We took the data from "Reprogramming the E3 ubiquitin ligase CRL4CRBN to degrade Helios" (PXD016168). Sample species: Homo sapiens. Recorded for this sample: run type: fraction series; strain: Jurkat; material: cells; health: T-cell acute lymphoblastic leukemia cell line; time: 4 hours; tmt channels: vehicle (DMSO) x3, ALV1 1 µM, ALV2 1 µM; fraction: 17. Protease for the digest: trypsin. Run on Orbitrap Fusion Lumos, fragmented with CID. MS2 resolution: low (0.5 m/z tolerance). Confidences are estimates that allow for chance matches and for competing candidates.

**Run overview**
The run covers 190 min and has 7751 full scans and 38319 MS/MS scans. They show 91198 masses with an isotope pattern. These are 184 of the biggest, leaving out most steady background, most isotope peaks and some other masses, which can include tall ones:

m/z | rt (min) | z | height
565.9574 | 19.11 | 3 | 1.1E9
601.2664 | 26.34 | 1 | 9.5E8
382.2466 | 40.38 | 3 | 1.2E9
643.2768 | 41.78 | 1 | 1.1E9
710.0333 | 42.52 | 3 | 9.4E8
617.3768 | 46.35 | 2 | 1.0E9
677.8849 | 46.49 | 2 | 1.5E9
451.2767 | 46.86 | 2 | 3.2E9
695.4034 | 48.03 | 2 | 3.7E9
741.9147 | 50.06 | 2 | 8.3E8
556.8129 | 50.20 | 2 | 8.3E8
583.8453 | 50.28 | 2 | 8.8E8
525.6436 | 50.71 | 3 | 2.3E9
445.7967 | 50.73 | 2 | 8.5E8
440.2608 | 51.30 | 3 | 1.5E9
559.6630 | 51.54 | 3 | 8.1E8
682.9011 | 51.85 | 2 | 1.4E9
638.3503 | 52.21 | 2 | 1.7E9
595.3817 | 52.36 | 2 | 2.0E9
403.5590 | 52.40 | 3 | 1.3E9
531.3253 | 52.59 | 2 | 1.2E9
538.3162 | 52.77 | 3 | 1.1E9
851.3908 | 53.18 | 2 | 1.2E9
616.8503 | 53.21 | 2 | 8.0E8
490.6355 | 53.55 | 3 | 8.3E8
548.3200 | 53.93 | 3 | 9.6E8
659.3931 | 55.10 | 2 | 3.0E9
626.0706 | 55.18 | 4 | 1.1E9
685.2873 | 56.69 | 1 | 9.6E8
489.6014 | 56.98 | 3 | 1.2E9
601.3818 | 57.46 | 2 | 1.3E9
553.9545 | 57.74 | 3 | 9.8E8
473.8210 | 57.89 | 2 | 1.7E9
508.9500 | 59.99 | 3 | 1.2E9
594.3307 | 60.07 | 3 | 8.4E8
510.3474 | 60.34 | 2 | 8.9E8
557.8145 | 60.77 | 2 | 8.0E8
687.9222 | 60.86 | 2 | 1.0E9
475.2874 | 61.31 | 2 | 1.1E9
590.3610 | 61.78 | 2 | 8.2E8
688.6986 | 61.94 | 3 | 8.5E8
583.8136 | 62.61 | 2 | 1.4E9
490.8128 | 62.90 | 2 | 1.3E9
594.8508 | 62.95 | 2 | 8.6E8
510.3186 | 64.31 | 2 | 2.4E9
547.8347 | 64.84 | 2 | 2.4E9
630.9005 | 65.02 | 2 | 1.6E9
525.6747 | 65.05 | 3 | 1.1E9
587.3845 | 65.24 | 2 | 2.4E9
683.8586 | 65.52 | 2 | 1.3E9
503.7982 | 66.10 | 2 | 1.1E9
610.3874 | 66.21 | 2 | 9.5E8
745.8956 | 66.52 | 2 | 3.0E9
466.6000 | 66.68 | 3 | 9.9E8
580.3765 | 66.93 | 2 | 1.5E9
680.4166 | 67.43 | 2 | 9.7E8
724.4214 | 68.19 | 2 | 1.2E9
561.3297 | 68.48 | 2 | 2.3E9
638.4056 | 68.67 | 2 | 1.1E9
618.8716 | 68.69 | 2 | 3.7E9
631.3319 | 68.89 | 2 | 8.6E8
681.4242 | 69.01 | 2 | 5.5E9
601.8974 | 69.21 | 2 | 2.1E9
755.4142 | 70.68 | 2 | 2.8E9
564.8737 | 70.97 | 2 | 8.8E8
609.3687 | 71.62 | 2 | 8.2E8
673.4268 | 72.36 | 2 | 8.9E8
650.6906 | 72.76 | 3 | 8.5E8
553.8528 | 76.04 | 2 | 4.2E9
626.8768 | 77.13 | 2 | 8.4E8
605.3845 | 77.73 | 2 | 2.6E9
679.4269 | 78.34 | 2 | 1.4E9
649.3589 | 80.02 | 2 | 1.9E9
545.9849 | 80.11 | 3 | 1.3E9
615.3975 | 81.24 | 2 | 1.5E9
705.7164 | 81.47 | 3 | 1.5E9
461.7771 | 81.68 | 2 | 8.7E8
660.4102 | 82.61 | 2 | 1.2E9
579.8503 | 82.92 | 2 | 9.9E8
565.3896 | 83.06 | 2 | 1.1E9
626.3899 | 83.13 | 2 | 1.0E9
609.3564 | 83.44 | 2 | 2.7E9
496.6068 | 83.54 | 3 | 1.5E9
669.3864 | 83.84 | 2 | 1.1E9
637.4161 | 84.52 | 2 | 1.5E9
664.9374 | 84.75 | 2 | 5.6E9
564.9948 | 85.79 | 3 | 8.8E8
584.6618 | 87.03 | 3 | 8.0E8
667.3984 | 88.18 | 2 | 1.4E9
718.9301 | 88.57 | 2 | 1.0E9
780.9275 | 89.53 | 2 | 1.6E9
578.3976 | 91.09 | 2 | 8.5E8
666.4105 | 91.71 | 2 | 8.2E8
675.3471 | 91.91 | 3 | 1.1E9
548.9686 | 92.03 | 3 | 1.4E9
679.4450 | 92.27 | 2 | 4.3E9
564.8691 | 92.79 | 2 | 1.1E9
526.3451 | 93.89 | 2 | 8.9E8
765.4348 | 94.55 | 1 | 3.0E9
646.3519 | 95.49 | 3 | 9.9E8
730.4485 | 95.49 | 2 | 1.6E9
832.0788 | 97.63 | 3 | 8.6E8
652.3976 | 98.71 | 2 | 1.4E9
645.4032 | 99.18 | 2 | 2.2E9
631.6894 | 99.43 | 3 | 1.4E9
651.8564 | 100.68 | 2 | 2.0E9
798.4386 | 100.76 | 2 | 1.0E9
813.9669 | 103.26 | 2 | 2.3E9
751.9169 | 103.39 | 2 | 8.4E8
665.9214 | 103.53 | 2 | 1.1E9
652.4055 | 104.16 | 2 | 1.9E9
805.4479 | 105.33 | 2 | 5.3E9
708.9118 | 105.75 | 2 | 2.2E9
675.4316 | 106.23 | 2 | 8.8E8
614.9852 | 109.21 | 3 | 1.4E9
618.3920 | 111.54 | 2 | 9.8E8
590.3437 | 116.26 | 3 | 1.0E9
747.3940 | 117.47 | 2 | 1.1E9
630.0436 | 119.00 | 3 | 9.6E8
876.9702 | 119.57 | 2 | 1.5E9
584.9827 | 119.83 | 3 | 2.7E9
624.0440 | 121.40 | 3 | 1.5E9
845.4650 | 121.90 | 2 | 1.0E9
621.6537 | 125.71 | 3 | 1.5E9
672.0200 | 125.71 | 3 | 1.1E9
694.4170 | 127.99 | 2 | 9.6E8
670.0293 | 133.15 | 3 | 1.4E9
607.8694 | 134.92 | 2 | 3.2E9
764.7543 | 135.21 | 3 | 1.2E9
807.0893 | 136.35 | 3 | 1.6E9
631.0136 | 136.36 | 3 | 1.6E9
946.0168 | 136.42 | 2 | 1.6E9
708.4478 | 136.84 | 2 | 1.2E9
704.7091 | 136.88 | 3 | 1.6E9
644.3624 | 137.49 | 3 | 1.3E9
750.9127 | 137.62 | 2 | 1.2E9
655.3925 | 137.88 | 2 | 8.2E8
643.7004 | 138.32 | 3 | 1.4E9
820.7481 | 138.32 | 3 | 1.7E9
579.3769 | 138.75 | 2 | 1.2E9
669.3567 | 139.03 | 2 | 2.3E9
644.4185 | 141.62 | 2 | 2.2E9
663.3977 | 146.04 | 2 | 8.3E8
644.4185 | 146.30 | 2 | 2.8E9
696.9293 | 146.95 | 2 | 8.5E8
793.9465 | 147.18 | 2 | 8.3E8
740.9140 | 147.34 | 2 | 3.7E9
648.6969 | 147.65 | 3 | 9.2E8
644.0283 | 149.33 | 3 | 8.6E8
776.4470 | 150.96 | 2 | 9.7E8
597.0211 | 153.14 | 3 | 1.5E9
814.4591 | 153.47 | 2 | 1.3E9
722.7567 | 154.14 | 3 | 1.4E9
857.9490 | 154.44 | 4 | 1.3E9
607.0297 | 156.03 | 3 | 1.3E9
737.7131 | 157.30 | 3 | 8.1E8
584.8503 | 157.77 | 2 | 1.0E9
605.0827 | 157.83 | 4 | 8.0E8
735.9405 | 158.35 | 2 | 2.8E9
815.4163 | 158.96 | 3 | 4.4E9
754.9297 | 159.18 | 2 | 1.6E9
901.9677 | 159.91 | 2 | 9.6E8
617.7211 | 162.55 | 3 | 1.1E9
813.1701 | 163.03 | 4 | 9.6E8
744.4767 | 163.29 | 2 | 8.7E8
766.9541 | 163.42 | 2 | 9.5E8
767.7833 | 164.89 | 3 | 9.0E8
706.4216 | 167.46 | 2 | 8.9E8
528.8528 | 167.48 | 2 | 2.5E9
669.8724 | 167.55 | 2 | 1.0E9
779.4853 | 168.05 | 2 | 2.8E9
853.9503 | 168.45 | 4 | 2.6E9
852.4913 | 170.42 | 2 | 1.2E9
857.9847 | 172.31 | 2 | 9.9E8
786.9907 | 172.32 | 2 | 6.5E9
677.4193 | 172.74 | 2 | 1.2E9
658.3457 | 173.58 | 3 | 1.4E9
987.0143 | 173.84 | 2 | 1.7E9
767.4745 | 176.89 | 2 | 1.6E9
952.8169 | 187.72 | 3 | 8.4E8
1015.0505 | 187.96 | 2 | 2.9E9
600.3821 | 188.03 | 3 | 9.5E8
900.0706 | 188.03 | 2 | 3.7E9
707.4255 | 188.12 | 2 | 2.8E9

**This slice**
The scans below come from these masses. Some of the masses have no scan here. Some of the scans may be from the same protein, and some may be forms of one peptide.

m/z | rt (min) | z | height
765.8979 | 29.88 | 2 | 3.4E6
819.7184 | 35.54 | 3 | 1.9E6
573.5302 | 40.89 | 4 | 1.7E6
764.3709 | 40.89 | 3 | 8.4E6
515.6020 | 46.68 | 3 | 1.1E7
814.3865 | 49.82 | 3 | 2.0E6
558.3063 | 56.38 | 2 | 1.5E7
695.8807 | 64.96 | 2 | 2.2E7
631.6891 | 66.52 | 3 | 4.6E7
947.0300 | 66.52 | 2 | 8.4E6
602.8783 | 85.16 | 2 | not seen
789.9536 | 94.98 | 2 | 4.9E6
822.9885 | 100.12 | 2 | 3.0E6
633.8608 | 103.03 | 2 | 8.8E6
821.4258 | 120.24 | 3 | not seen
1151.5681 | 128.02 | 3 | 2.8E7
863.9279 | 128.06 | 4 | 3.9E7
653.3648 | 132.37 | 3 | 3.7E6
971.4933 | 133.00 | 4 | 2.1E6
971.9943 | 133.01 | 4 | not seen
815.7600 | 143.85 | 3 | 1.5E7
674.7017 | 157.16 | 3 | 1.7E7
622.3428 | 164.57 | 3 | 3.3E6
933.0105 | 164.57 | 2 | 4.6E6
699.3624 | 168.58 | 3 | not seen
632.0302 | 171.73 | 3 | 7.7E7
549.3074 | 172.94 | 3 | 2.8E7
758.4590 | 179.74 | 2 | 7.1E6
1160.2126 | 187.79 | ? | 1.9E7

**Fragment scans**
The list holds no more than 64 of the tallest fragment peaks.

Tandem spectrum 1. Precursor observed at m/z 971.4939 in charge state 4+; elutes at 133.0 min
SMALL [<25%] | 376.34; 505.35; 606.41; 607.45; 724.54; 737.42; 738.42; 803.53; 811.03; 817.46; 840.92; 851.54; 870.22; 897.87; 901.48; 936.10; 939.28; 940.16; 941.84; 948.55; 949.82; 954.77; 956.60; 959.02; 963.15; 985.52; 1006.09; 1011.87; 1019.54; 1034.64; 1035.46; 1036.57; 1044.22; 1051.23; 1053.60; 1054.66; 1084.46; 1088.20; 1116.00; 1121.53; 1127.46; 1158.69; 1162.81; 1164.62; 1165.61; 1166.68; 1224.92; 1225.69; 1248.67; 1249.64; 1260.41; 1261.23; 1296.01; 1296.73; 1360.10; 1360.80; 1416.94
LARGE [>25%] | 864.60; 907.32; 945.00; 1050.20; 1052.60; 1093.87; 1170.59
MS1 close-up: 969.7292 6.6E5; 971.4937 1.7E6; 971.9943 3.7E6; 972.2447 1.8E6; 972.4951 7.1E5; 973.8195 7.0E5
Candidates:
1) [TMT6plex]-TAC[Carbamidomethyl]IQSENN[Deamidated]GAALLSAHVGHSVAAQISNNMTEK[TMT6plex] (prob. 0.70)
2) [TMT6plex]-TAC[Carbamidomethyl]IQSEN[Deamidated]NGAALLSAHVGHSVAAQISNNMTEK[TMT6plex] (prob. 0.10)
Source protein: Rab3 GTPase-activating protein non-catalytic subunit (RAB3GAP2, Q9H2M9), if the peptide is right
Ions assigned (best match): y1 (376.34) | y2 (505.35) | y3 (606.41) | y4 (737.42) | y5 (851.54) | y7 (1052.60) | y8 (1165.61) | b5 (803.53) | b7 (1019.54) | b9 (1248.67) | b22^2+ (1224.92) | b23^2+ (1260.41) | b24^2+ (1296.01) | b25^2+ (1360.10) | b28^3+ (1011.87) | y6-NH3 (948.55) | y7-NH3 (1035.46) | y3 isotope (607.45) | y4 isotope (738.42) | y7-NH3 isotope (1036.57) | y7 isotope (1053.60) | y8 isotope (1166.68) | b9 isotope (1249.64)

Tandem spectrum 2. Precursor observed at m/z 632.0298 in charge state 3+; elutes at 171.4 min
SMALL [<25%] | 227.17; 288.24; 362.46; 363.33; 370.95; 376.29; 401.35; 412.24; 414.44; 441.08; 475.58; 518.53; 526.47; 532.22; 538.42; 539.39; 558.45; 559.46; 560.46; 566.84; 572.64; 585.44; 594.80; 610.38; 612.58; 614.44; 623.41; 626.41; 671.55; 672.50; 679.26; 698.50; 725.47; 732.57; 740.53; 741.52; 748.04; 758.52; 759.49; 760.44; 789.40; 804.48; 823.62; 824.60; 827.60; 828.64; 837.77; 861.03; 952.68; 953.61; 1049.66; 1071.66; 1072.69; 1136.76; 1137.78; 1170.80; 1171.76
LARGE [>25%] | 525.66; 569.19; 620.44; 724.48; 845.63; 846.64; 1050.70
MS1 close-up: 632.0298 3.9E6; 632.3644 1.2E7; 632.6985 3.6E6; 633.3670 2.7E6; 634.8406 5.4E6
Candidates:
1) [TMT6plex]-LTNLSSPEVWHLLR (prob. 0.99)
Source protein: DNA repair protein XRCC3 (XRCC3, O43542)
Ions assigned: y2 (288.24) | y3 (401.35) | y4 (538.42) | y5 (724.48) | y6 (823.62) | y7 (952.68) | y8 (1049.66) | y8^2+ (525.66) | y9 (1136.76) | y9^2+ (569.19) | y10^2+ (612.58) | b3 (558.45) | b4 (671.55) | b5 (758.52) | b6 (845.63) | b8 (1071.66) | b9 (1170.80) | b5-H2O (740.53) | b5-NH3 (741.52) | b6-H2O (827.60) | b3 isotope (559.46) | b4 isotope (672.50) | y5 isotope (725.47)

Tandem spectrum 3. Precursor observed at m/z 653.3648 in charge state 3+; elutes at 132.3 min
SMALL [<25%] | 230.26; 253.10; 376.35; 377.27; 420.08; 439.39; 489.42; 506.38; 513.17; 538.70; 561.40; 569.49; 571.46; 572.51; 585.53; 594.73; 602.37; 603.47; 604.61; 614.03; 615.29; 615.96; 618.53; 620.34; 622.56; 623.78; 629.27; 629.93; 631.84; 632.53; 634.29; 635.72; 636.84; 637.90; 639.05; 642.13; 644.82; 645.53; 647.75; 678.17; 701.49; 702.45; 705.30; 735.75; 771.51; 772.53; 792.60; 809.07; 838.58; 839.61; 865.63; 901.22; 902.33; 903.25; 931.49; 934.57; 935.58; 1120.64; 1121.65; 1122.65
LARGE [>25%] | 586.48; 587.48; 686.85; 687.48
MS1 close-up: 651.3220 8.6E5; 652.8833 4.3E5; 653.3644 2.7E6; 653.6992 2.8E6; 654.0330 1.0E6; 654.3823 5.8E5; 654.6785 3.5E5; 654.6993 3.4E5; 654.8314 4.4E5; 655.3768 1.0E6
Candidates:
1) [TMT6plex]-LVQ[Deamidated]AEYWHDPIK[TMT6plex] (prob. 0.95)
Source protein: Palmitoyl-protein thioesterase 1 (PPT1, P50897)
Ions assigned: y1 (376.35) | y2 (489.42) | y3 (586.48) | y4 (701.49) | y5 (838.58) | y5^2+ (420.08) | b3 (571.46) | b5 (771.51) | b6 (934.57) | b7 (1120.64) | b8^2+ (629.27) | b9^2+ (686.85) | y1 isotope (377.27) | b3 isotope (572.51) | y3 isotope (587.48) | b5 isotope (772.53)

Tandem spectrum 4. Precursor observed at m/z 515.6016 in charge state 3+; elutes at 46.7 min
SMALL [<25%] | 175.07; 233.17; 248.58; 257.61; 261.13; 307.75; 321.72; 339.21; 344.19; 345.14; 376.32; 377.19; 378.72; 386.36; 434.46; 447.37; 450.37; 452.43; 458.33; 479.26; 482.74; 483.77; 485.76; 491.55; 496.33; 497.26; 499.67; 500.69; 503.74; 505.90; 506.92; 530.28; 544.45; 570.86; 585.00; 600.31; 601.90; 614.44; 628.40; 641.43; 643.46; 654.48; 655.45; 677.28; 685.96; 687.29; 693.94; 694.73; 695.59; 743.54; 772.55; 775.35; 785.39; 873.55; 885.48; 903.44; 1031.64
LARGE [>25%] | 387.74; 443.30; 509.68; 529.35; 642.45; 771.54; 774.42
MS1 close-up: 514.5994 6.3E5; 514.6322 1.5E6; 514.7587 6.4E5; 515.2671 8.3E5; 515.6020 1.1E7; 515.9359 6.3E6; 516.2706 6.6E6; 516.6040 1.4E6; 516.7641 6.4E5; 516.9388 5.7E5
Candidates:
1) [TMT6plex]-LDAIEPYHSDR (prob. 0.99)
Source protein: Ankyrin repeat domain-containing protein 11 (ANKRD11, Q6UB99)
Ions assigned: y1 (175.07) | y3 (377.19) | y4^2+ (257.61) | y5 (677.28) | y5^2+ (339.21) | y6 (774.42) | y6^2+ (387.74) | y7 (903.44) | y7^2+ (452.43) | y9^2+ (544.45) | b2 (458.33) | b3 (529.35) | b4 (642.45) | b5 (771.54) | b5^2+ (386.36) | b7 (1031.64) | b8^2+ (585.00) | b10^2+ (685.96) | y4-H2O (496.33) | y6-H2O^2+ (378.72) | y7-H2O^2+ (443.30) | a4 (614.44) | precursor-H2O^3+ (509.68) | b3 isotope (530.28) | b4 isotope (643.46) | b5 isotope (772.55) | y6 isotope (775.35)

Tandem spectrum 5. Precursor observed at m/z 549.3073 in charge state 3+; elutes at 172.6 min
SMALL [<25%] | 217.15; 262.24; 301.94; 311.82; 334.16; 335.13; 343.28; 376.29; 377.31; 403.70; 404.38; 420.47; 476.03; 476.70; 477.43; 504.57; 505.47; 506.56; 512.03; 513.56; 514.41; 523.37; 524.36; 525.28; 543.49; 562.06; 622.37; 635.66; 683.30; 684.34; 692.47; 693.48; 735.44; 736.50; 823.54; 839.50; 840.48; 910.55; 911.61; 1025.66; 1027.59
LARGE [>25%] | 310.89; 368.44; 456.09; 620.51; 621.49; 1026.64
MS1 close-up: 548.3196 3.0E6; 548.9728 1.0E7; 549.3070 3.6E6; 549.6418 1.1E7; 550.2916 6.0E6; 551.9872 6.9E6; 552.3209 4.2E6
Candidates:
1) [TMT6plex]-LYGEFADPFK[TMT6plex] selected as M+1 (prob. 0.90)
Source protein: Nuclear pore complex protein Nup155 (NUP155, O75694)
Ions assigned: y1 (376.29) | y2 (523.37) | y3 (620.51) | y3^2+ (310.89) | y4 (735.44) | y4^2+ (368.44) | b1 (343.28) | b4 (692.47) | b5 (839.50) | b5^2+ (420.47) | b6 (910.55) | b6^2+ (456.09) | b7 (1025.66) | b7^2+ (513.56) | b8^2+ (562.06) | b9^2+ (635.66) | y1 isotope (377.31) | y2 isotope (524.36)

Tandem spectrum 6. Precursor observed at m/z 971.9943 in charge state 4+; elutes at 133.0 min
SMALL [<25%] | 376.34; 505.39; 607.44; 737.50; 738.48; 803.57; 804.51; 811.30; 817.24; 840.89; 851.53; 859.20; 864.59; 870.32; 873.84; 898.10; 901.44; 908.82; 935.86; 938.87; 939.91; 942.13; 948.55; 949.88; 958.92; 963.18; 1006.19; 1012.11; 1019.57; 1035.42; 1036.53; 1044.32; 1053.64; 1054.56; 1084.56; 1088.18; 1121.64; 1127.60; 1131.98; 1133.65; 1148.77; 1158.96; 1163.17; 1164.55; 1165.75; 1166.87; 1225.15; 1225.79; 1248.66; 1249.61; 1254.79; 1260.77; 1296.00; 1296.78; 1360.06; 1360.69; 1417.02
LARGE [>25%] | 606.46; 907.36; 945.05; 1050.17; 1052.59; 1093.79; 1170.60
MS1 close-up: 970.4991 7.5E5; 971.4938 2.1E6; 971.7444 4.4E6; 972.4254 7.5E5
Candidates:
1) [TMT6plex]-TAC[Carbamidomethyl]IQSENN[Deamidated]GAALLSAHVGHSVAAQISNNMTEK[TMT6plex] selected as M+2 (prob. 0.70)
2) [TMT6plex]-TAC[Carbamidomethyl]IQSENNGAALLSAHVGHSVAAQISN[Deamidated]NMTEK[TMT6plex] selected as M+2 (prob. 0.10)
Source protein: Rab3 GTPase-activating protein non-catalytic subunit (RAB3GAP2, Q9H2M9), if the peptide is right
Ions assigned (best match): y1 (376.34) | y2 (505.39) | y3 (606.46) | y4 (737.50) | y5 (851.53) | y7 (1052.59) | y8 (1165.75) | y15^2+ (908.82) | b5 (803.57) | b7 (1019.57) | b8 (1133.65) | b9 (1248.66) | b20^2+ (1131.98) | b24^2+ (1296.00) | b25^2+ (1360.06) | y6-NH3 (948.55) | y8-NH3 (1148.77) | y3 isotope (607.44) | y4 isotope (738.48) | y7 isotope (1053.64) | y8 isotope (1166.87) | b9 isotope (1249.61)

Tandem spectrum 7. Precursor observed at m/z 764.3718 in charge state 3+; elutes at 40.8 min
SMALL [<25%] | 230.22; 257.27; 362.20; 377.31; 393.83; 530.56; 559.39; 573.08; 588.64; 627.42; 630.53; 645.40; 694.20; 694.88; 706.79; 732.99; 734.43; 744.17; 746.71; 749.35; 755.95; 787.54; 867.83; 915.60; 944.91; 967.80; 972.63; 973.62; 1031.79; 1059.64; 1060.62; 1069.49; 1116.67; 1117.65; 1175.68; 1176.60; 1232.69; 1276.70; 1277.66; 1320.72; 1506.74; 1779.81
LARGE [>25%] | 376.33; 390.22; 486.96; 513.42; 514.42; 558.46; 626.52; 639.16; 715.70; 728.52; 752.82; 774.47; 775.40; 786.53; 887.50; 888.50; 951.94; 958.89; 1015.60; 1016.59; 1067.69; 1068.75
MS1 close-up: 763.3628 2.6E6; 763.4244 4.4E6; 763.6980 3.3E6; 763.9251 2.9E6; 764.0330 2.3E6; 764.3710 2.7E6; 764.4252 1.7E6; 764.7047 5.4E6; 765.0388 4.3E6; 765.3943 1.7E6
Candidates:
1) [TMT6plex]-C[Carbamidomethyl]PASEIQC[Carbamidomethyl]GSGEC[Carbamidomethyl]IHK[TMT6plex] (prob. 0.99)
Source protein: Very low-density lipoprotein receptor (VLDLR, P98155)
Ions assigned: y1 (376.33) | y2 (513.42) | y2^2+ (257.27) | y3 (626.52) | y4 (786.53) | y4^2+ (393.83) | y5 (915.60) | y6 (972.63) | y6^2+ (486.96) | y7 (1059.64) | y7^2+ (530.56) | y8 (1116.67) | y9 (1276.70) | y9^2+ (639.16) | y13^2+ (867.83) | y15^2+ (951.94) | b1 (390.22) | b3 (558.46) | b4 (645.40) | b5 (774.47) | b6 (887.50) | b7 (1015.60) | b8 (1175.68) | b8^2+ (588.64) | b9 (1232.69) | b15^2+ (958.89) | a1 (362.20) | y1 isotope (377.31) | y2 isotope (514.42) | b5 isotope (775.40) | y4 isotope (787.54) | b6 isotope (888.50) | y6 isotope (973.62) | b7 isotope (1016.59) | y7 isotope (1060.62) | y8 isotope (1117.65) | b8 isotope (1176.60)

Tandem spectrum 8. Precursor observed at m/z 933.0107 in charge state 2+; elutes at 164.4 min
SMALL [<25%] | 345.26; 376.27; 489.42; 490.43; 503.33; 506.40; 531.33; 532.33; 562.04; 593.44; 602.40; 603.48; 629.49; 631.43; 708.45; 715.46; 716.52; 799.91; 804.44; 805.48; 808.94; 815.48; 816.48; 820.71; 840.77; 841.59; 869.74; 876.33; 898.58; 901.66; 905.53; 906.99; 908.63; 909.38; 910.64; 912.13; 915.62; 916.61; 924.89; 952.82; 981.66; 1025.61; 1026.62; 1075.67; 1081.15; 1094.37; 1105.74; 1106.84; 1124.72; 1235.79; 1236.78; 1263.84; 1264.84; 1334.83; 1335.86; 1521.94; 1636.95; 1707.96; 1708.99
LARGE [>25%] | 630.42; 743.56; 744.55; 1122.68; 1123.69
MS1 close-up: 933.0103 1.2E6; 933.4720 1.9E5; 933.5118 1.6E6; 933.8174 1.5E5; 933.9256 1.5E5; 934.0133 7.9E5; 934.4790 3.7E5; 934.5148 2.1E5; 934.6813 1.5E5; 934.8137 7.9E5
Candidates:
1) [TMT6plex]-DWVIPPINVPENSR (prob. 0.99)
Source protein: Cadherin-4 (CDH4, P55283)
Ions assigned: y3 (376.27) | y7 (815.48) | y9 (1025.61) | y10 (1122.68) | y10^2+ (562.04) | y12 (1334.83) | b1 (345.26) | b2 (531.33) | b3 (630.42) | b4 (743.56) | b9 (1263.84) | y8-H2O (910.64) | a2 (503.33) | a4 (715.46) | y5 or a3 (602.40) | b2 isotope (532.33) | b3 isotope (631.43)

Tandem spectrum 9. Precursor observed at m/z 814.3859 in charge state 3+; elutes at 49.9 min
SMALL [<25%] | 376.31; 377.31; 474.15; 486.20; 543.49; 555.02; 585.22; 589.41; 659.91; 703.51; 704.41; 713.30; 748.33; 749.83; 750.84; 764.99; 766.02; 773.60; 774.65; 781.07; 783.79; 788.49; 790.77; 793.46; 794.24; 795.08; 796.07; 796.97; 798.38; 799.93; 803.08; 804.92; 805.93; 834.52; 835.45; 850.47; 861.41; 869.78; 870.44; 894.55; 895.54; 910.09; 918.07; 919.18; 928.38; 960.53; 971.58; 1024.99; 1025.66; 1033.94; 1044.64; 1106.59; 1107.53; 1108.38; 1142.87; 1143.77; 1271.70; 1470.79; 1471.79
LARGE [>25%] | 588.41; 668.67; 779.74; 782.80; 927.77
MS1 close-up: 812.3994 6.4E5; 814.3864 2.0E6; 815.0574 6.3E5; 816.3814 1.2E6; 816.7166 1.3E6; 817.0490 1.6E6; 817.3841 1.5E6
Candidates:
1) [TMT6plex]-FTNSNTPN[Deamidated]SYNHMDPDK[TMT6plex] (prob. 0.75)
2) [TMT6plex]-FTNSNTPNSYN[Deamidated]HMDPDK[TMT6plex] (prob. 0.10)
3) [TMT6plex]-FTNSN[Deamidated]TPNSYNHMDPDK[TMT6plex] (prob. 0.05)
Source protein: Torsin-1A-interacting protein 1 (TOR1AIP1, Q5JTV8)
Ions assigned (best match): y1 (376.31) | y3 (588.41) | y4 (703.51) | y5 (834.52) | y6 (971.58) | y7^2+ (543.49) | y9^2+ (668.67) | y11^2+ (774.65) | b5 (793.46) | b6 (894.55) | b8 (1106.59) | b11 (1470.79) | b14^2+ (927.77) | b14-NH3^2+ (919.18) | y3 isotope (589.41) | y4 isotope (704.41) | y5 isotope (835.45) | b6 isotope (895.54)

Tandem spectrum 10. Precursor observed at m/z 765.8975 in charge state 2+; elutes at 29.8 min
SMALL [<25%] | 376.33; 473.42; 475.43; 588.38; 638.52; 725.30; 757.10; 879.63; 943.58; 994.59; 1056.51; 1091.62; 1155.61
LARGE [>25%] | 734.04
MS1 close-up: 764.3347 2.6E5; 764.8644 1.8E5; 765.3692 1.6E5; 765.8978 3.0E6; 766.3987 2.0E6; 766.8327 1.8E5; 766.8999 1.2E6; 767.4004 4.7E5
Candidates:
1) [TMT6plex]-NEDM[Oxidation]SAYVK[TMT6plex] (prob. 0.90)
Source protein: YEATS domain-containing protein 4 (YEATS4, O95619)
Ions assigned: y1 (376.33) | y2 (475.43) | y3 (638.52) | y6 (943.58) | b2 (473.42) | b3 (588.38) | b7 (1056.51) | b8 (1155.61) | precursor-H2O^2+ (757.10)

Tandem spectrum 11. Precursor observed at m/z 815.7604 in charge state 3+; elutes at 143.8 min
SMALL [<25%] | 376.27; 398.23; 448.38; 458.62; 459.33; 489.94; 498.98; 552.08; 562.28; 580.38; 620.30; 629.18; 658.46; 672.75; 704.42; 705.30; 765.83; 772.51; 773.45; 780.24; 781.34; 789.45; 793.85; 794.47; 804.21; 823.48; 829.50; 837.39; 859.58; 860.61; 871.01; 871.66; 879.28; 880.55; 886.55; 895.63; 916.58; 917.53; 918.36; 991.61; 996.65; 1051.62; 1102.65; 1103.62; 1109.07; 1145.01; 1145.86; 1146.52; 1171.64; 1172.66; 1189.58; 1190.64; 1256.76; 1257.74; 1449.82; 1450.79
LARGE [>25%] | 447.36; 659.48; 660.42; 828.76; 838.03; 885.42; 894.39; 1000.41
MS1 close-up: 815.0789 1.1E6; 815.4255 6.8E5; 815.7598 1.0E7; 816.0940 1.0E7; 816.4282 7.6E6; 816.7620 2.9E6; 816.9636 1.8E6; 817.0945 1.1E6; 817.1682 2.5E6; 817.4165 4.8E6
Candidates:
1) [TMT6plex]-DNGGMLVWSPYHSIPDAK[TMT6plex] (prob. 0.99)
Source protein: REST corepressor 3 (RCOR3, Q9P2K3)
Ions assigned: y1 (376.27) | y2 (447.36) | y3 (562.28) | y4 (659.48) | y5 (772.51) | y6 (859.58) | y7 (996.65) | y7^2+ (498.98) | y8^2+ (580.38) | y9 (1256.76) | y9^2+ (629.18) | y13^2+ (871.66) | b2 (459.33) | b5 (704.42) | b7 (916.58) | b8 (1102.65) | b9 (1189.58) | b11 (1449.82) | b13^2+ (837.39) | b14^2+ (894.39) | b16^2+ (1000.41) | b9-H2O (1171.64) | b13-H2O^2+ (828.76) | a6 (789.45) | b14-H2O^2+ or b14-NH3^2+ (885.42) | y2 isotope (448.38) | y4 isotope (660.42) | b5 isotope (705.30) | y5 isotope (773.45) | y6 isotope (860.61) | b7 isotope (917.53) | b8 isotope (1103.62) | b9 isotope (1190.64)

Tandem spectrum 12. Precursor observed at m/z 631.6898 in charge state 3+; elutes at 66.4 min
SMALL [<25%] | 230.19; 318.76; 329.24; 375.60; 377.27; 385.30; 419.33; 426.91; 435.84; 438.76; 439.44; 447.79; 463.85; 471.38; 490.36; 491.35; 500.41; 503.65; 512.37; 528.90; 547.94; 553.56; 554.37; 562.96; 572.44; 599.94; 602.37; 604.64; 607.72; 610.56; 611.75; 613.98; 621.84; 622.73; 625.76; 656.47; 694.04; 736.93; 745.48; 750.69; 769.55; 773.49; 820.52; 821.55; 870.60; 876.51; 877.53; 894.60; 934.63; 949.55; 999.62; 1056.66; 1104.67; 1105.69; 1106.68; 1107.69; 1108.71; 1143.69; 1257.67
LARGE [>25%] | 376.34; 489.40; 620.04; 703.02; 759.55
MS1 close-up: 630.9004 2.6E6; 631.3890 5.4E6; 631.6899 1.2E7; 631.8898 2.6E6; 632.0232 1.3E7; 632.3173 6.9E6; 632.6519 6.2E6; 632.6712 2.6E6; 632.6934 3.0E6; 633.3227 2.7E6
Candidates:
1) [TMT6plex]-LQGQITEGSNM[Oxidation]IK[TMT6plex] (prob. 0.99)
Source protein: Histone acetyltransferase KAT7 (KAT7, O95251)
Ions assigned: y1 (376.34) | y2 (489.40) | y3^2+ (318.76) | y5^2+ (419.33) | y6 (894.60) | y6^2+ (447.79) | y7^2+ (512.37) | y8^2+ (562.96) | b4 (656.47) | b5 (769.55) | b6 (870.60) | b6^2+ (435.84) | b7 (999.62) | b8 (1056.66) | b8^2+ (528.90) | b9 (1143.69) | b9^2+ (572.44) | b10 (1257.67) | b11^2+ (703.02) | b12^2+ (759.55) | y5-NH3 (820.52) | y6-H2O (876.51) | y6-NH3 (877.53) | y6-H2O^2+ (438.76) | y9-H2O^2+ (610.56) | b6-H2O^2+ (426.91) | b7-H2O^2+ (491.35) | b11-H2O^2+ (694.04) | b12-H2O^2+ or y4 (750.69) | precursor-H2O^3+ (625.76) | y1 isotope (377.27) | y2 isotope (490.36)

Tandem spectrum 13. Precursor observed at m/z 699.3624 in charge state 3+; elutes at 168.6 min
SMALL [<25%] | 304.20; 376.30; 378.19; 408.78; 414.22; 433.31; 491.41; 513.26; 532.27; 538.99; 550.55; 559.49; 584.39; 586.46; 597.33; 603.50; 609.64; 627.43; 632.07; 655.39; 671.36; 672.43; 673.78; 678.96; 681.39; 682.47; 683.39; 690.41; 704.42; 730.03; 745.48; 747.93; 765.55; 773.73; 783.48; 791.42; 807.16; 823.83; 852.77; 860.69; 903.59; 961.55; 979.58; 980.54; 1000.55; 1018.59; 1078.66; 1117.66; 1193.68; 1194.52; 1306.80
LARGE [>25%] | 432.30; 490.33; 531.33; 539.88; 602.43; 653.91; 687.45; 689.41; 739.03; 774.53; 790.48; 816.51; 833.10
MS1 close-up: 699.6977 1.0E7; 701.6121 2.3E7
Candidates:
1) [TMT6plex]-ASIDEAYVDLTSAVQER (prob. 0.99)
Source protein: DNA polymerase eta (POLH, Q9Y253)
Ions assigned: y2 (304.20) | y3 (432.30) | y4 (531.33) | y5 (602.43) | y6 (689.41) | y7 (790.48) | y8 (903.59) | y9 (1018.59) | y10 (1117.66) | y10^2+ (559.49) | b5 (745.48) | b6 (816.51) | b7 (979.58) | b7^2+ (490.33) | b8 (1078.66) | b8^2+ (539.88) | b9 (1193.68) | b9^2+ (597.33) | b10 (1306.80) | b10^2+ (653.91) | b11^2+ (704.42) | b12^2+ (747.93) | b13^2+ (783.48) | b14^2+ (833.10) | y3-H2O (414.22) | y4-H2O (513.26) | y5-H2O (584.39) | y6-H2O (671.36) | y9-H2O (1000.55) | b12-H2O^2+ (739.03) | b13-H2O^2+ (774.53) | b7-H2O or b16^2+ (961.55) | y3 isotope (433.31) | y4 isotope (532.27) | y5 isotope (603.50) | y6 isotope (690.41) | y7 isotope (791.42) | b7 isotope (980.54) | b9 isotope (1194.52)

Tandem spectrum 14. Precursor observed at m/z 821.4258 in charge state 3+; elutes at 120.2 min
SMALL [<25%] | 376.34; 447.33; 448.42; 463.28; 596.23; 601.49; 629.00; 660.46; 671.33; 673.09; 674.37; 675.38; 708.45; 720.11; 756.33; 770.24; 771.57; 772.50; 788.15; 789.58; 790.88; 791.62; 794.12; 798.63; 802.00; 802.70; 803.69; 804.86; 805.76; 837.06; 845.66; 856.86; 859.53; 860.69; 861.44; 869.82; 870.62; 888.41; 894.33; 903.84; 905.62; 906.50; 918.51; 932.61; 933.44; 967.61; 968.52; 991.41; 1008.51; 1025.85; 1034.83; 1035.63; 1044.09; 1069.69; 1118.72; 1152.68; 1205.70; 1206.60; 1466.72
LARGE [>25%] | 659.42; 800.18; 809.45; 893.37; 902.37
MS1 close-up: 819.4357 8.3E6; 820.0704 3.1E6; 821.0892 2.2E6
Candidates:
1) [TMT6plex]-DNGGM[Oxidation]LVWSPYHSIPDAK[TMT6plex] selected as M+1 (prob. 0.85)
2) [TMT6plex]-DN[Deamidated]GGM[Oxidation]LVWSPYHSIPDAK[TMT6plex] (prob. 0.10)
Source protein: REST corepressor 3 (RCOR3, Q9P2K3)
Ions assigned (best match): y1 (376.34) | y2 (447.33) | y4 (659.42) | y5 (772.50) | y6 (859.53) | y9^2+ (629.00) | b7 (932.61) | b8 (1118.72) | b9 (1205.70) | b12^2+ (802.00) | b13^2+ (845.66) | b14^2+ (902.37) | b14-H2O^2+ or b14-NH3^2+ (893.37) | b17-H2O^2+ or b17-NH3^2+ (1034.83) | y2 isotope (448.42) | y4 isotope (660.46) | y6 isotope (860.69) | b7 isotope (933.44) | b9 isotope (1206.60)

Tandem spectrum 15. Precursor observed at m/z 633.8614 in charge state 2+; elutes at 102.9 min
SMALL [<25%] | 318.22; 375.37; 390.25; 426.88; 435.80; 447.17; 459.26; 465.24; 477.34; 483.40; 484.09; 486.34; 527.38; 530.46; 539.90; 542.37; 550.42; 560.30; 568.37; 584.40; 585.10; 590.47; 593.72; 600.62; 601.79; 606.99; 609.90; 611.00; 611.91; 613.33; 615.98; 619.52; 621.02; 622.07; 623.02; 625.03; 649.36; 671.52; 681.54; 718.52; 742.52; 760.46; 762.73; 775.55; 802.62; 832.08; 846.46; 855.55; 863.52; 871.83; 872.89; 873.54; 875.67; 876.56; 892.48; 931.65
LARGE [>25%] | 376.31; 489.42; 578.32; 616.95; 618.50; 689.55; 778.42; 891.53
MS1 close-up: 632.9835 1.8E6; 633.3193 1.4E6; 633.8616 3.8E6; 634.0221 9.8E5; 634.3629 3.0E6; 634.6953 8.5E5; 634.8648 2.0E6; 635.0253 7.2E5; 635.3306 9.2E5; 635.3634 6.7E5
Candidates:
1) TSFEIAELK[TMT6plex] (prob. 0.99)
Source protein: YEATS domain-containing protein 4 (YEATS4, O95619)
Ions assigned: y1 (376.31) | y2 (489.42) | y3 (618.50) | y4 (689.55) | y5 (802.62) | y6 (931.65) | y7^2+ (539.90) | b4 (465.24) | b5 (578.32) | b6 (649.36) | b7 (778.42) | b8 (891.53) | y4-H2O (671.52) | b3-H2O (318.22) | b4-H2O (447.17) | b5-H2O (560.30) | b7-H2O (760.46) | b8-H2O (873.54) | a8 (863.52) | precursor-H2O^2+ (625.03) | y3 isotope (619.52) | b8 isotope (892.48)

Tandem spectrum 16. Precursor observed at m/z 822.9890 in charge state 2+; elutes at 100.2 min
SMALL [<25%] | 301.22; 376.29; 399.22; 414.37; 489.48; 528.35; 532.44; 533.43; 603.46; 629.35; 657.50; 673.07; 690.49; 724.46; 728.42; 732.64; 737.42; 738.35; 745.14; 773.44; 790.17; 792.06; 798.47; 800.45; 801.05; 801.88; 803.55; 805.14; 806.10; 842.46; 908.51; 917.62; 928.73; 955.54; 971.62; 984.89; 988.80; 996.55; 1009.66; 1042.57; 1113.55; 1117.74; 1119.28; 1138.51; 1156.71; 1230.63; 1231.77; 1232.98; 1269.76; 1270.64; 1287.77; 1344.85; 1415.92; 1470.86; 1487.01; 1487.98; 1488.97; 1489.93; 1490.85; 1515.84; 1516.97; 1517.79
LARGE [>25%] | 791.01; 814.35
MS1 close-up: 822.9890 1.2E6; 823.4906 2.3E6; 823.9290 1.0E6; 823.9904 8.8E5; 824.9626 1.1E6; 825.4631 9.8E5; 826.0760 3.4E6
Candidates:
1) [TMT6plex]-ALNEANLSNLK[TMT6plex] (prob. 0.99)
Source protein: Proteasome activator complex subunit 1 (PSME1, Q06323)
Ions assigned: y1 (376.29) | y2 (489.48) | y3 (603.46) | y4 (690.49) | y5 (803.55) | y6 (917.62) | y7 (988.80) | y8 (1117.74) | y9 (1231.77) | y10 (1344.85) | y10^2+ (673.07) | b1 (301.22) | b2 (414.37) | b3 (528.35) | b4 (657.50) | b5 (728.42) | b6 (842.46) | b7 (955.54) | b8 (1042.57) | b9 (1156.71) | b10 (1269.76) | y7-NH3 (971.62) | a4 (629.35) | precursor-H2O^2+ (814.35) | b10 isotope (1270.64)

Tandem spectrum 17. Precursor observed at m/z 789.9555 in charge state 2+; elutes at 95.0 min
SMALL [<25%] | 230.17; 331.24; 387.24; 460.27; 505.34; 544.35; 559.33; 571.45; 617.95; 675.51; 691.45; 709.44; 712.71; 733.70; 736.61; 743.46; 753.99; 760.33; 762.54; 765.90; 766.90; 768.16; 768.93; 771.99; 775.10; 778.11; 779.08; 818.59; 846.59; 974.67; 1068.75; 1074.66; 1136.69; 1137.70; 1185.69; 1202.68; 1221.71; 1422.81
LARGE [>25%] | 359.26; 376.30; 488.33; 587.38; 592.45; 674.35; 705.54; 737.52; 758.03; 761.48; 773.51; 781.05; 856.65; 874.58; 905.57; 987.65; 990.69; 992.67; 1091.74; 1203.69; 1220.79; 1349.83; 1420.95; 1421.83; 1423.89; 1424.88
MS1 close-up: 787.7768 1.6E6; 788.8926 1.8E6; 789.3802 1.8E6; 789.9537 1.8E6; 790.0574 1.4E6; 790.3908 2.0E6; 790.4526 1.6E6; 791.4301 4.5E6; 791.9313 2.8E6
Candidates:
1) [TMT6plex]-EEVSSLISEK[TMT6plex] (prob. 0.99)
Source protein: Protein fem-1 homolog C (FEM1C, Q96JP0)
Ions assigned: y1 (376.30) | y2 (505.34) | y3 (592.45) | y4 (705.54) | y5 (818.59) | y6 (905.57) | y7 (992.67) | y8 (1091.74) | y9 (1220.79) | b1 (359.26) | b2 (488.33) | b3 (587.38) | b4 (674.35) | b5 (761.48) | b6 (874.58) | b7 (987.65) | b8 (1074.66) | b9 (1203.69) | y7-H2O (974.67) | b5-H2O (743.46) | b9-H2O (1185.69) | a1 (331.24) | a2 (460.27) | a3 (559.33) | a6 (846.59) | precursor-H2O^2+ (781.05) | b4 isotope (675.51) | b5 isotope (762.54) | y9 isotope (1221.71)

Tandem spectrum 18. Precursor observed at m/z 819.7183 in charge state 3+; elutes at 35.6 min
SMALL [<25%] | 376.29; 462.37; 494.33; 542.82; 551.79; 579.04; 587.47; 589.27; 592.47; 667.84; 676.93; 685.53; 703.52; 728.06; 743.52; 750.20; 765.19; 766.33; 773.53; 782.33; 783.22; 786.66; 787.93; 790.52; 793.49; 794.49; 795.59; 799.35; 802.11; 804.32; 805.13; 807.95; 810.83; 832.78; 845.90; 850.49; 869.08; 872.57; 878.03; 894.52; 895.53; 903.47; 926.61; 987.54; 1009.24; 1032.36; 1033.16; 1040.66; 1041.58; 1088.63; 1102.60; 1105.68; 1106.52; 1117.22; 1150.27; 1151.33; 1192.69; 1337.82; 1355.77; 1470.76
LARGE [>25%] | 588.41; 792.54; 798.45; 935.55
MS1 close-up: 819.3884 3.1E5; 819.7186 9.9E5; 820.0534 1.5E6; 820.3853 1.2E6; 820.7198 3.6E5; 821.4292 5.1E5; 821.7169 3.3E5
Candidates:
1) [TMT6plex]-FTNSNTPNSYN[Deamidated]HM[Oxidation]DPDK[TMT6plex] (prob. 0.99)
Source protein: Torsin-1A-interacting protein 1 (TOR1AIP1, Q5JTV8)
Ions assigned: y1 (376.29) | y3 (588.41) | y4 (703.52) | y5 (850.49) | y6 (987.54) | y6^2+ (494.33) | y7 (1102.60) | y7^2+ (551.79) | y9^2+ (676.93) | y11^2+ (782.33) | b3 (592.47) | b6 (894.52) | b8 (1105.68) | b9 (1192.69) | b10 (1355.77) | b11 (1470.76) | b12^2+ (804.32) | b13^2+ (878.03) | b14^2+ (935.55) | y4-H2O (685.53) | y9-H2O^2+ (667.84) | b8-NH3 (1088.63) | b14-H2O^2+ (926.61) | y3 isotope (589.27) | b6 isotope (895.53) | b8 isotope (1106.52)

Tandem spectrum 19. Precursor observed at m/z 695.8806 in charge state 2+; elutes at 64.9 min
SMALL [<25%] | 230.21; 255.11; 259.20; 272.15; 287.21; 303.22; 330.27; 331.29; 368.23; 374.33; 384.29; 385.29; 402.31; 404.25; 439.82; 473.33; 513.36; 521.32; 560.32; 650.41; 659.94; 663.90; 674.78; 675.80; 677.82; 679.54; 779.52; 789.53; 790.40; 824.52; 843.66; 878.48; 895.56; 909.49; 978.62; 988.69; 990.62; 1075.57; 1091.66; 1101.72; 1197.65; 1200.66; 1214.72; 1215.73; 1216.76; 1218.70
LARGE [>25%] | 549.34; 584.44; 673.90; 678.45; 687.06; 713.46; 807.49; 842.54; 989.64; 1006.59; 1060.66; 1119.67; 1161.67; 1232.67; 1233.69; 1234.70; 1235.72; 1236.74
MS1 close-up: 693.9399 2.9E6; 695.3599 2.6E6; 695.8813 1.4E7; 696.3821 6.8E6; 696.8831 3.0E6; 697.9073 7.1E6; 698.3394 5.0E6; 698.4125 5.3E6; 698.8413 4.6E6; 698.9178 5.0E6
Candidates:
1) [TMT6plex]-TAFEEAQLPR (prob. 0.99)
Source protein: Coiled-coil domain-containing protein 124 (CCDC124, Q96CT7)
Ions assigned: y2 (272.15) | y3 (385.29) | y4 (513.36) | y5 (584.44) | y6 (713.46) | y7 (842.54) | y8 (989.64) | y9 (1060.66) | b1 (331.29) | b2 (402.31) | b3 (549.34) | b4 (678.45) | b5 (807.49) | b6 (878.48) | b7 (1006.59) | b8 (1119.67) | b9 (1216.76) | y3-NH3 (368.23) | y7-H2O (824.52) | b2-H2O (384.29) | b5-H2O (789.53) | b7-H2O (988.69) | b8-H2O (1101.72) | a1 (303.22) | a2 (374.33) | a3 (521.32) | a4 (650.41) | a5 (779.52) | a7 (978.62) | a8 (1091.66) | precursor-H2O^2+ (687.06) | b4 isotope (679.54) | y7 isotope (843.66) | y8 isotope (990.62)

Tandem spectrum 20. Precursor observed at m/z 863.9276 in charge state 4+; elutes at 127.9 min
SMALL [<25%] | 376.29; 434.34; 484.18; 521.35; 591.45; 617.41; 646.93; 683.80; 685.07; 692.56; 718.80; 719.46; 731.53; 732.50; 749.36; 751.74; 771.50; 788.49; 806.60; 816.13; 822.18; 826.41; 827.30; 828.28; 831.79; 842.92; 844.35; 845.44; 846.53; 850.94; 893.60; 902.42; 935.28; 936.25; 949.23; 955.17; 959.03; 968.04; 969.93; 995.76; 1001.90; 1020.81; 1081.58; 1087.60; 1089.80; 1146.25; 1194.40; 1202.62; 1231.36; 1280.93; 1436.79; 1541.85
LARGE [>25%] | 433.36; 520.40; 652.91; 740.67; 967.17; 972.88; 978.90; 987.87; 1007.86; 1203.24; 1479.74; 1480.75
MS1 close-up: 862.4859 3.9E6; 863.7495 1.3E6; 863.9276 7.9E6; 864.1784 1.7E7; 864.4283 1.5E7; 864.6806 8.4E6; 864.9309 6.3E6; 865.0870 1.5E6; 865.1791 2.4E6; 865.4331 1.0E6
Candidates:
1) [Acetyl]-AGDSEQTLQNHQQPNGGEPFLIGVSGGTASGK[TMT6plex] (prob. 0.99)
Source protein: Uridine-cytidine kinase 2 (UCK2, Q9BZX2)
Ions assigned: y1 (376.29) | y2 (433.36) | y3 (520.40) | y4 (591.45) | y5 (692.56) | y7 (806.60) | y8 (893.60) | y19^2+ (987.87) | b8 (844.35) | b13 (1479.74) | b13^2+ (740.67) | b18^2+ (967.17) | b20^2+ (1089.80) | b21^2+ (1146.25) | b22^2+ (1202.62) | b23^2+ (1231.36) | b24^2+ (1280.93) | y7-H2O (788.49) | b5-H2O (484.18) | b8-H2O (826.41) | y2 isotope (434.34) | y3 isotope (521.35) | b8-H2O isotope (827.30) | b13 isotope (1480.75)

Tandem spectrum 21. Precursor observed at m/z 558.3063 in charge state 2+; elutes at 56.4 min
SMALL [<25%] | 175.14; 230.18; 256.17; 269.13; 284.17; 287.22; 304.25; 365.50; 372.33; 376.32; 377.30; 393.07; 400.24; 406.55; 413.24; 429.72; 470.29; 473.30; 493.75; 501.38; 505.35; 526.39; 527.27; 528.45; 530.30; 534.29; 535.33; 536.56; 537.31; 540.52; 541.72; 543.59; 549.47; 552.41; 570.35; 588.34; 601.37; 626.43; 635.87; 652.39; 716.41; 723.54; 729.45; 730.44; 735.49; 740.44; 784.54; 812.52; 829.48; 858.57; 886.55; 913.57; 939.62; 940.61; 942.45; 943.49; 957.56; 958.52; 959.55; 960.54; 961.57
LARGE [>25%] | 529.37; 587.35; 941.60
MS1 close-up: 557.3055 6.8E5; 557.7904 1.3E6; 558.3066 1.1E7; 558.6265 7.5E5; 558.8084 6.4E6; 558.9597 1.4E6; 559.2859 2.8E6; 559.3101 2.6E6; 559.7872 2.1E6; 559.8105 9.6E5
Candidates:
1) [TMT6plex]-GLEPWER (prob. 0.99)
Source protein: Ankyrin repeat domain-containing protein 11 (ANKRD11, Q6UB99)
Ions assigned: y1 (175.14) | y2 (304.25) | y4 (587.35) | y5 (716.41) | y6 (829.48) | b2 (400.24) | b3 (529.37) | b4 (626.43) | b5 (812.52) | b6 (941.60) | y3-NH3 (473.30) | y4-NH3 (570.35) | a2 (372.33) | a3 (501.38) | a5 (784.54) | a6 (913.57) | precursor-H2O^2+ (549.47) | b3 isotope (530.30) | y4 isotope (588.34) | b6 isotope (942.45)

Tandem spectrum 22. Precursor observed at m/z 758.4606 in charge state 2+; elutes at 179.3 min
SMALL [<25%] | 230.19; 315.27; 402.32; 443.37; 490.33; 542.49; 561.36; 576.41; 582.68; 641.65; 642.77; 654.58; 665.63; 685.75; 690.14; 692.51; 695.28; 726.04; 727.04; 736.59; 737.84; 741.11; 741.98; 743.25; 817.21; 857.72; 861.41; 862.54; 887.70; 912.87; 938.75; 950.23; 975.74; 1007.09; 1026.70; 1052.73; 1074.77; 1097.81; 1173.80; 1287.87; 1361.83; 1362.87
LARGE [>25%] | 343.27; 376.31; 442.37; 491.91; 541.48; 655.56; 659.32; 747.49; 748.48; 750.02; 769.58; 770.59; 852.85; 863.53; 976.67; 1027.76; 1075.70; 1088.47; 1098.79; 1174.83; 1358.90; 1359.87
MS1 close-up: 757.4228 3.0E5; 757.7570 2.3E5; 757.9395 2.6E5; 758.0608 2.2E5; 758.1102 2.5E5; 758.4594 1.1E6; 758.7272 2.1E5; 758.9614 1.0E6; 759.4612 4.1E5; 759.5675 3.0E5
Candidates:
1) [TMT6plex]-LVVIDSVAAPFR (prob. 0.99)
Source protein: DNA repair protein XRCC3 (XRCC3, O43542)
Ions assigned: y4 (490.33) | y5 (561.36) | y7 (747.49) | y8 (862.54) | y10 (1074.77) | y11 (1173.80) | b1 (343.27) | b2 (442.37) | b3 (541.48) | b4 (654.58) | b5 (769.58) | b8 (1026.70) | b9 (1097.81) | y3-NH3 (402.32) | a1 (315.27) | b2 isotope (443.37)

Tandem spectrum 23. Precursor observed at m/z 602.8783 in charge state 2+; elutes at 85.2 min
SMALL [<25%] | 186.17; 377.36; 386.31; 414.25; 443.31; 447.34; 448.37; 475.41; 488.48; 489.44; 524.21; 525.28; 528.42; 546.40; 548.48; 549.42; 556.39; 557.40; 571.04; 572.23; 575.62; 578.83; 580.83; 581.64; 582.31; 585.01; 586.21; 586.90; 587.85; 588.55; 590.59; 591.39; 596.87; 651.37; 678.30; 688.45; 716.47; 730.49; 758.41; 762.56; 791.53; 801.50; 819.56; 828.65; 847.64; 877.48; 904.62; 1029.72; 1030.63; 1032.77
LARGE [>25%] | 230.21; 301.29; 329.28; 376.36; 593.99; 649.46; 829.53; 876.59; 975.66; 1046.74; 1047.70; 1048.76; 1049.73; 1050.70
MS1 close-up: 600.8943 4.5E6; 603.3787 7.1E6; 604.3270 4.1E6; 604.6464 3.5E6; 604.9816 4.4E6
Candidates:
1) [TMT6plex]-VGGLC[Carbamidomethyl]LK[TMT6plex] (prob. 0.99)
Source protein: Serologically defined colon cancer antigen 8 (SDCCAG8, Q86SQ7)
Ions assigned: y1 (376.36) | y2 (489.44) | y3 (649.46) | y4 (762.56) | y5 (819.56) | y6 (876.59) | b1 (329.28) | b2 (386.31) | b3 (443.31) | b4 (556.39) | b5 (716.47) | b6 (829.53) | a1 (301.29) | a4 (528.42) | a5 (688.45) | precursor-H2O^2+ (593.99) | y1 isotope (377.36) | y6 isotope (877.48)

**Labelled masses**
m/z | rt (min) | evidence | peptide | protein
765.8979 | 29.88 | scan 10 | [TMT6plex]-NEDM[Oxidation]SAYVK[TMT6plex] | YEATS4
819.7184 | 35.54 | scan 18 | [TMT6plex]-FTNSNTPNSYN[Deamidated]HM[Oxidation]DPDK[TMT6plex] | TOR1AIP1
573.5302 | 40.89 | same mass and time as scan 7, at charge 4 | [TMT6plex]-C[Carbamidomethyl]PASEIQC[Carbamidomethyl]GSGEC[Carbamidomethyl]IHK[TMT6plex] | VLDLR
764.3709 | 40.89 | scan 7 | [TMT6plex]-C[Carbamidomethyl]PASEIQC[Carbamidomethyl]GSGEC[Carbamidomethyl]IHK[TMT6plex] | VLDLR
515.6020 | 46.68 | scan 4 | [TMT6plex]-LDAIEPYHSDR | ANKRD11
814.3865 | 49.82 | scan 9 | [TMT6plex]-FTNSNTPN[Deamidated]SYNHMDPDK[TMT6plex] (site uncertain) | TOR1AIP1
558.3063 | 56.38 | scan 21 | [TMT6plex]-GLEPWER | ANKRD11
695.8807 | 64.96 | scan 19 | [TMT6plex]-TAFEEAQLPR | CCDC124
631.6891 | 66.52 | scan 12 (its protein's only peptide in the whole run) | [TMT6plex]-LQGQITEGSNM[Oxidation]IK[TMT6plex] | KAT7 (rests on one peptide)
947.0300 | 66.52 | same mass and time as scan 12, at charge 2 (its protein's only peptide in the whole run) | [TMT6plex]-LQGQITEGSNM[Oxidation]IK[TMT6plex] | KAT7 (rests on one peptide)
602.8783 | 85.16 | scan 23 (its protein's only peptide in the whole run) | [TMT6plex]-VGGLC[Carbamidomethyl]LK[TMT6plex] | SDCCAG8 (rests on one peptide)
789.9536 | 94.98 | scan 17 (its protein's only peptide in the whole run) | [TMT6plex]-EEVSSLISEK[TMT6plex] | FEM1C (rests on one peptide)
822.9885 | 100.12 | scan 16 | [TMT6plex]-ALNEANLSNLK[TMT6plex] | PSME1
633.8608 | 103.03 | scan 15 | TSFEIAELK[TMT6plex] | YEATS4
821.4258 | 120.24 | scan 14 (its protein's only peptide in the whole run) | [TMT6plex]-DNGGM[Oxidation]LVWSPYHSIPDAK[TMT6plex] selected as M+1 | RCOR3 (rests on one peptide)
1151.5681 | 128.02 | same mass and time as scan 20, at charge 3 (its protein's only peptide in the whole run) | [Acetyl]-AGDSEQTLQNHQQPNGGEPFLIGVSGGTASGK[TMT6plex] | UCK2 (rests on one peptide)
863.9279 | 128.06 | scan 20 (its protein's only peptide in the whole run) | [Acetyl]-AGDSEQTLQNHQQPNGGEPFLIGVSGGTASGK[TMT6plex] | UCK2 (rests on one peptide)
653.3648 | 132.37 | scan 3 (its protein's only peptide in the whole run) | [TMT6plex]-LVQ[Deamidated]AEYWHDPIK[TMT6plex] | PPT1 (rests on one peptide)
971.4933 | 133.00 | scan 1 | [TMT6plex]-TAC[Carbamidomethyl]IQSENN[Deamidated]GAALLSAHVGHSVAAQISNNMTEK[TMT6plex] (uncertain) | RAB3GAP2, if the peptide is right
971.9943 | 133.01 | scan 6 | [TMT6plex]-TAC[Carbamidomethyl]IQSENN[Deamidated]GAALLSAHVGHSVAAQISNNMTEK[TMT6plex] selected as M+2 (uncertain) | RAB3GAP2, if the peptide is right
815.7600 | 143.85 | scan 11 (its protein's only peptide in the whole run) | [TMT6plex]-DNGGMLVWSPYHSIPDAK[TMT6plex] | RCOR3 (rests on one peptide)
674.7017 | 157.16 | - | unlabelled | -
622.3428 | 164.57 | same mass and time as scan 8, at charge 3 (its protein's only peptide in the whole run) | [TMT6plex]-DWVIPPINVPENSR | CDH4 (rests on one peptide)
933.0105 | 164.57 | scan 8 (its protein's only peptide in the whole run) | [TMT6plex]-DWVIPPINVPENSR | CDH4 (rests on one peptide)
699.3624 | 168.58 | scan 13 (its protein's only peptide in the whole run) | [TMT6plex]-ASIDEAYVDLTSAVQER | POLH (rests on one peptide)
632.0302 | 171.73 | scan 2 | [TMT6plex]-LTNLSSPEVWHLLR | XRCC3
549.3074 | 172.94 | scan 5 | [TMT6plex]-LYGEFADPFK[TMT6plex] selected as M+1 | NUP155
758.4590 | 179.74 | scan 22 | [TMT6plex]-LVVIDSVAAPFR | XRCC3
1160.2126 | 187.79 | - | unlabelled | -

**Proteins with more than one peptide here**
- Scans 2 and 22: 2 peptides of DNA repair protein XRCC3 (XRCC3, O43542). These scans cover residues 38-51 and 209-220 of its 346 residues.
- Scans 4 and 21: 2 peptides of Ankyrin repeat domain-containing protein 11 (ANKRD11, Q6UB99). These scans cover residues 996-1002 and 2424-2434 of its 2663 residues.
- Scans 10 and 15: 2 peptides of YEATS domain-containing protein 4 (YEATS4, O95619). These scans cover residues 56-64 and 190-198 of its 227 residues.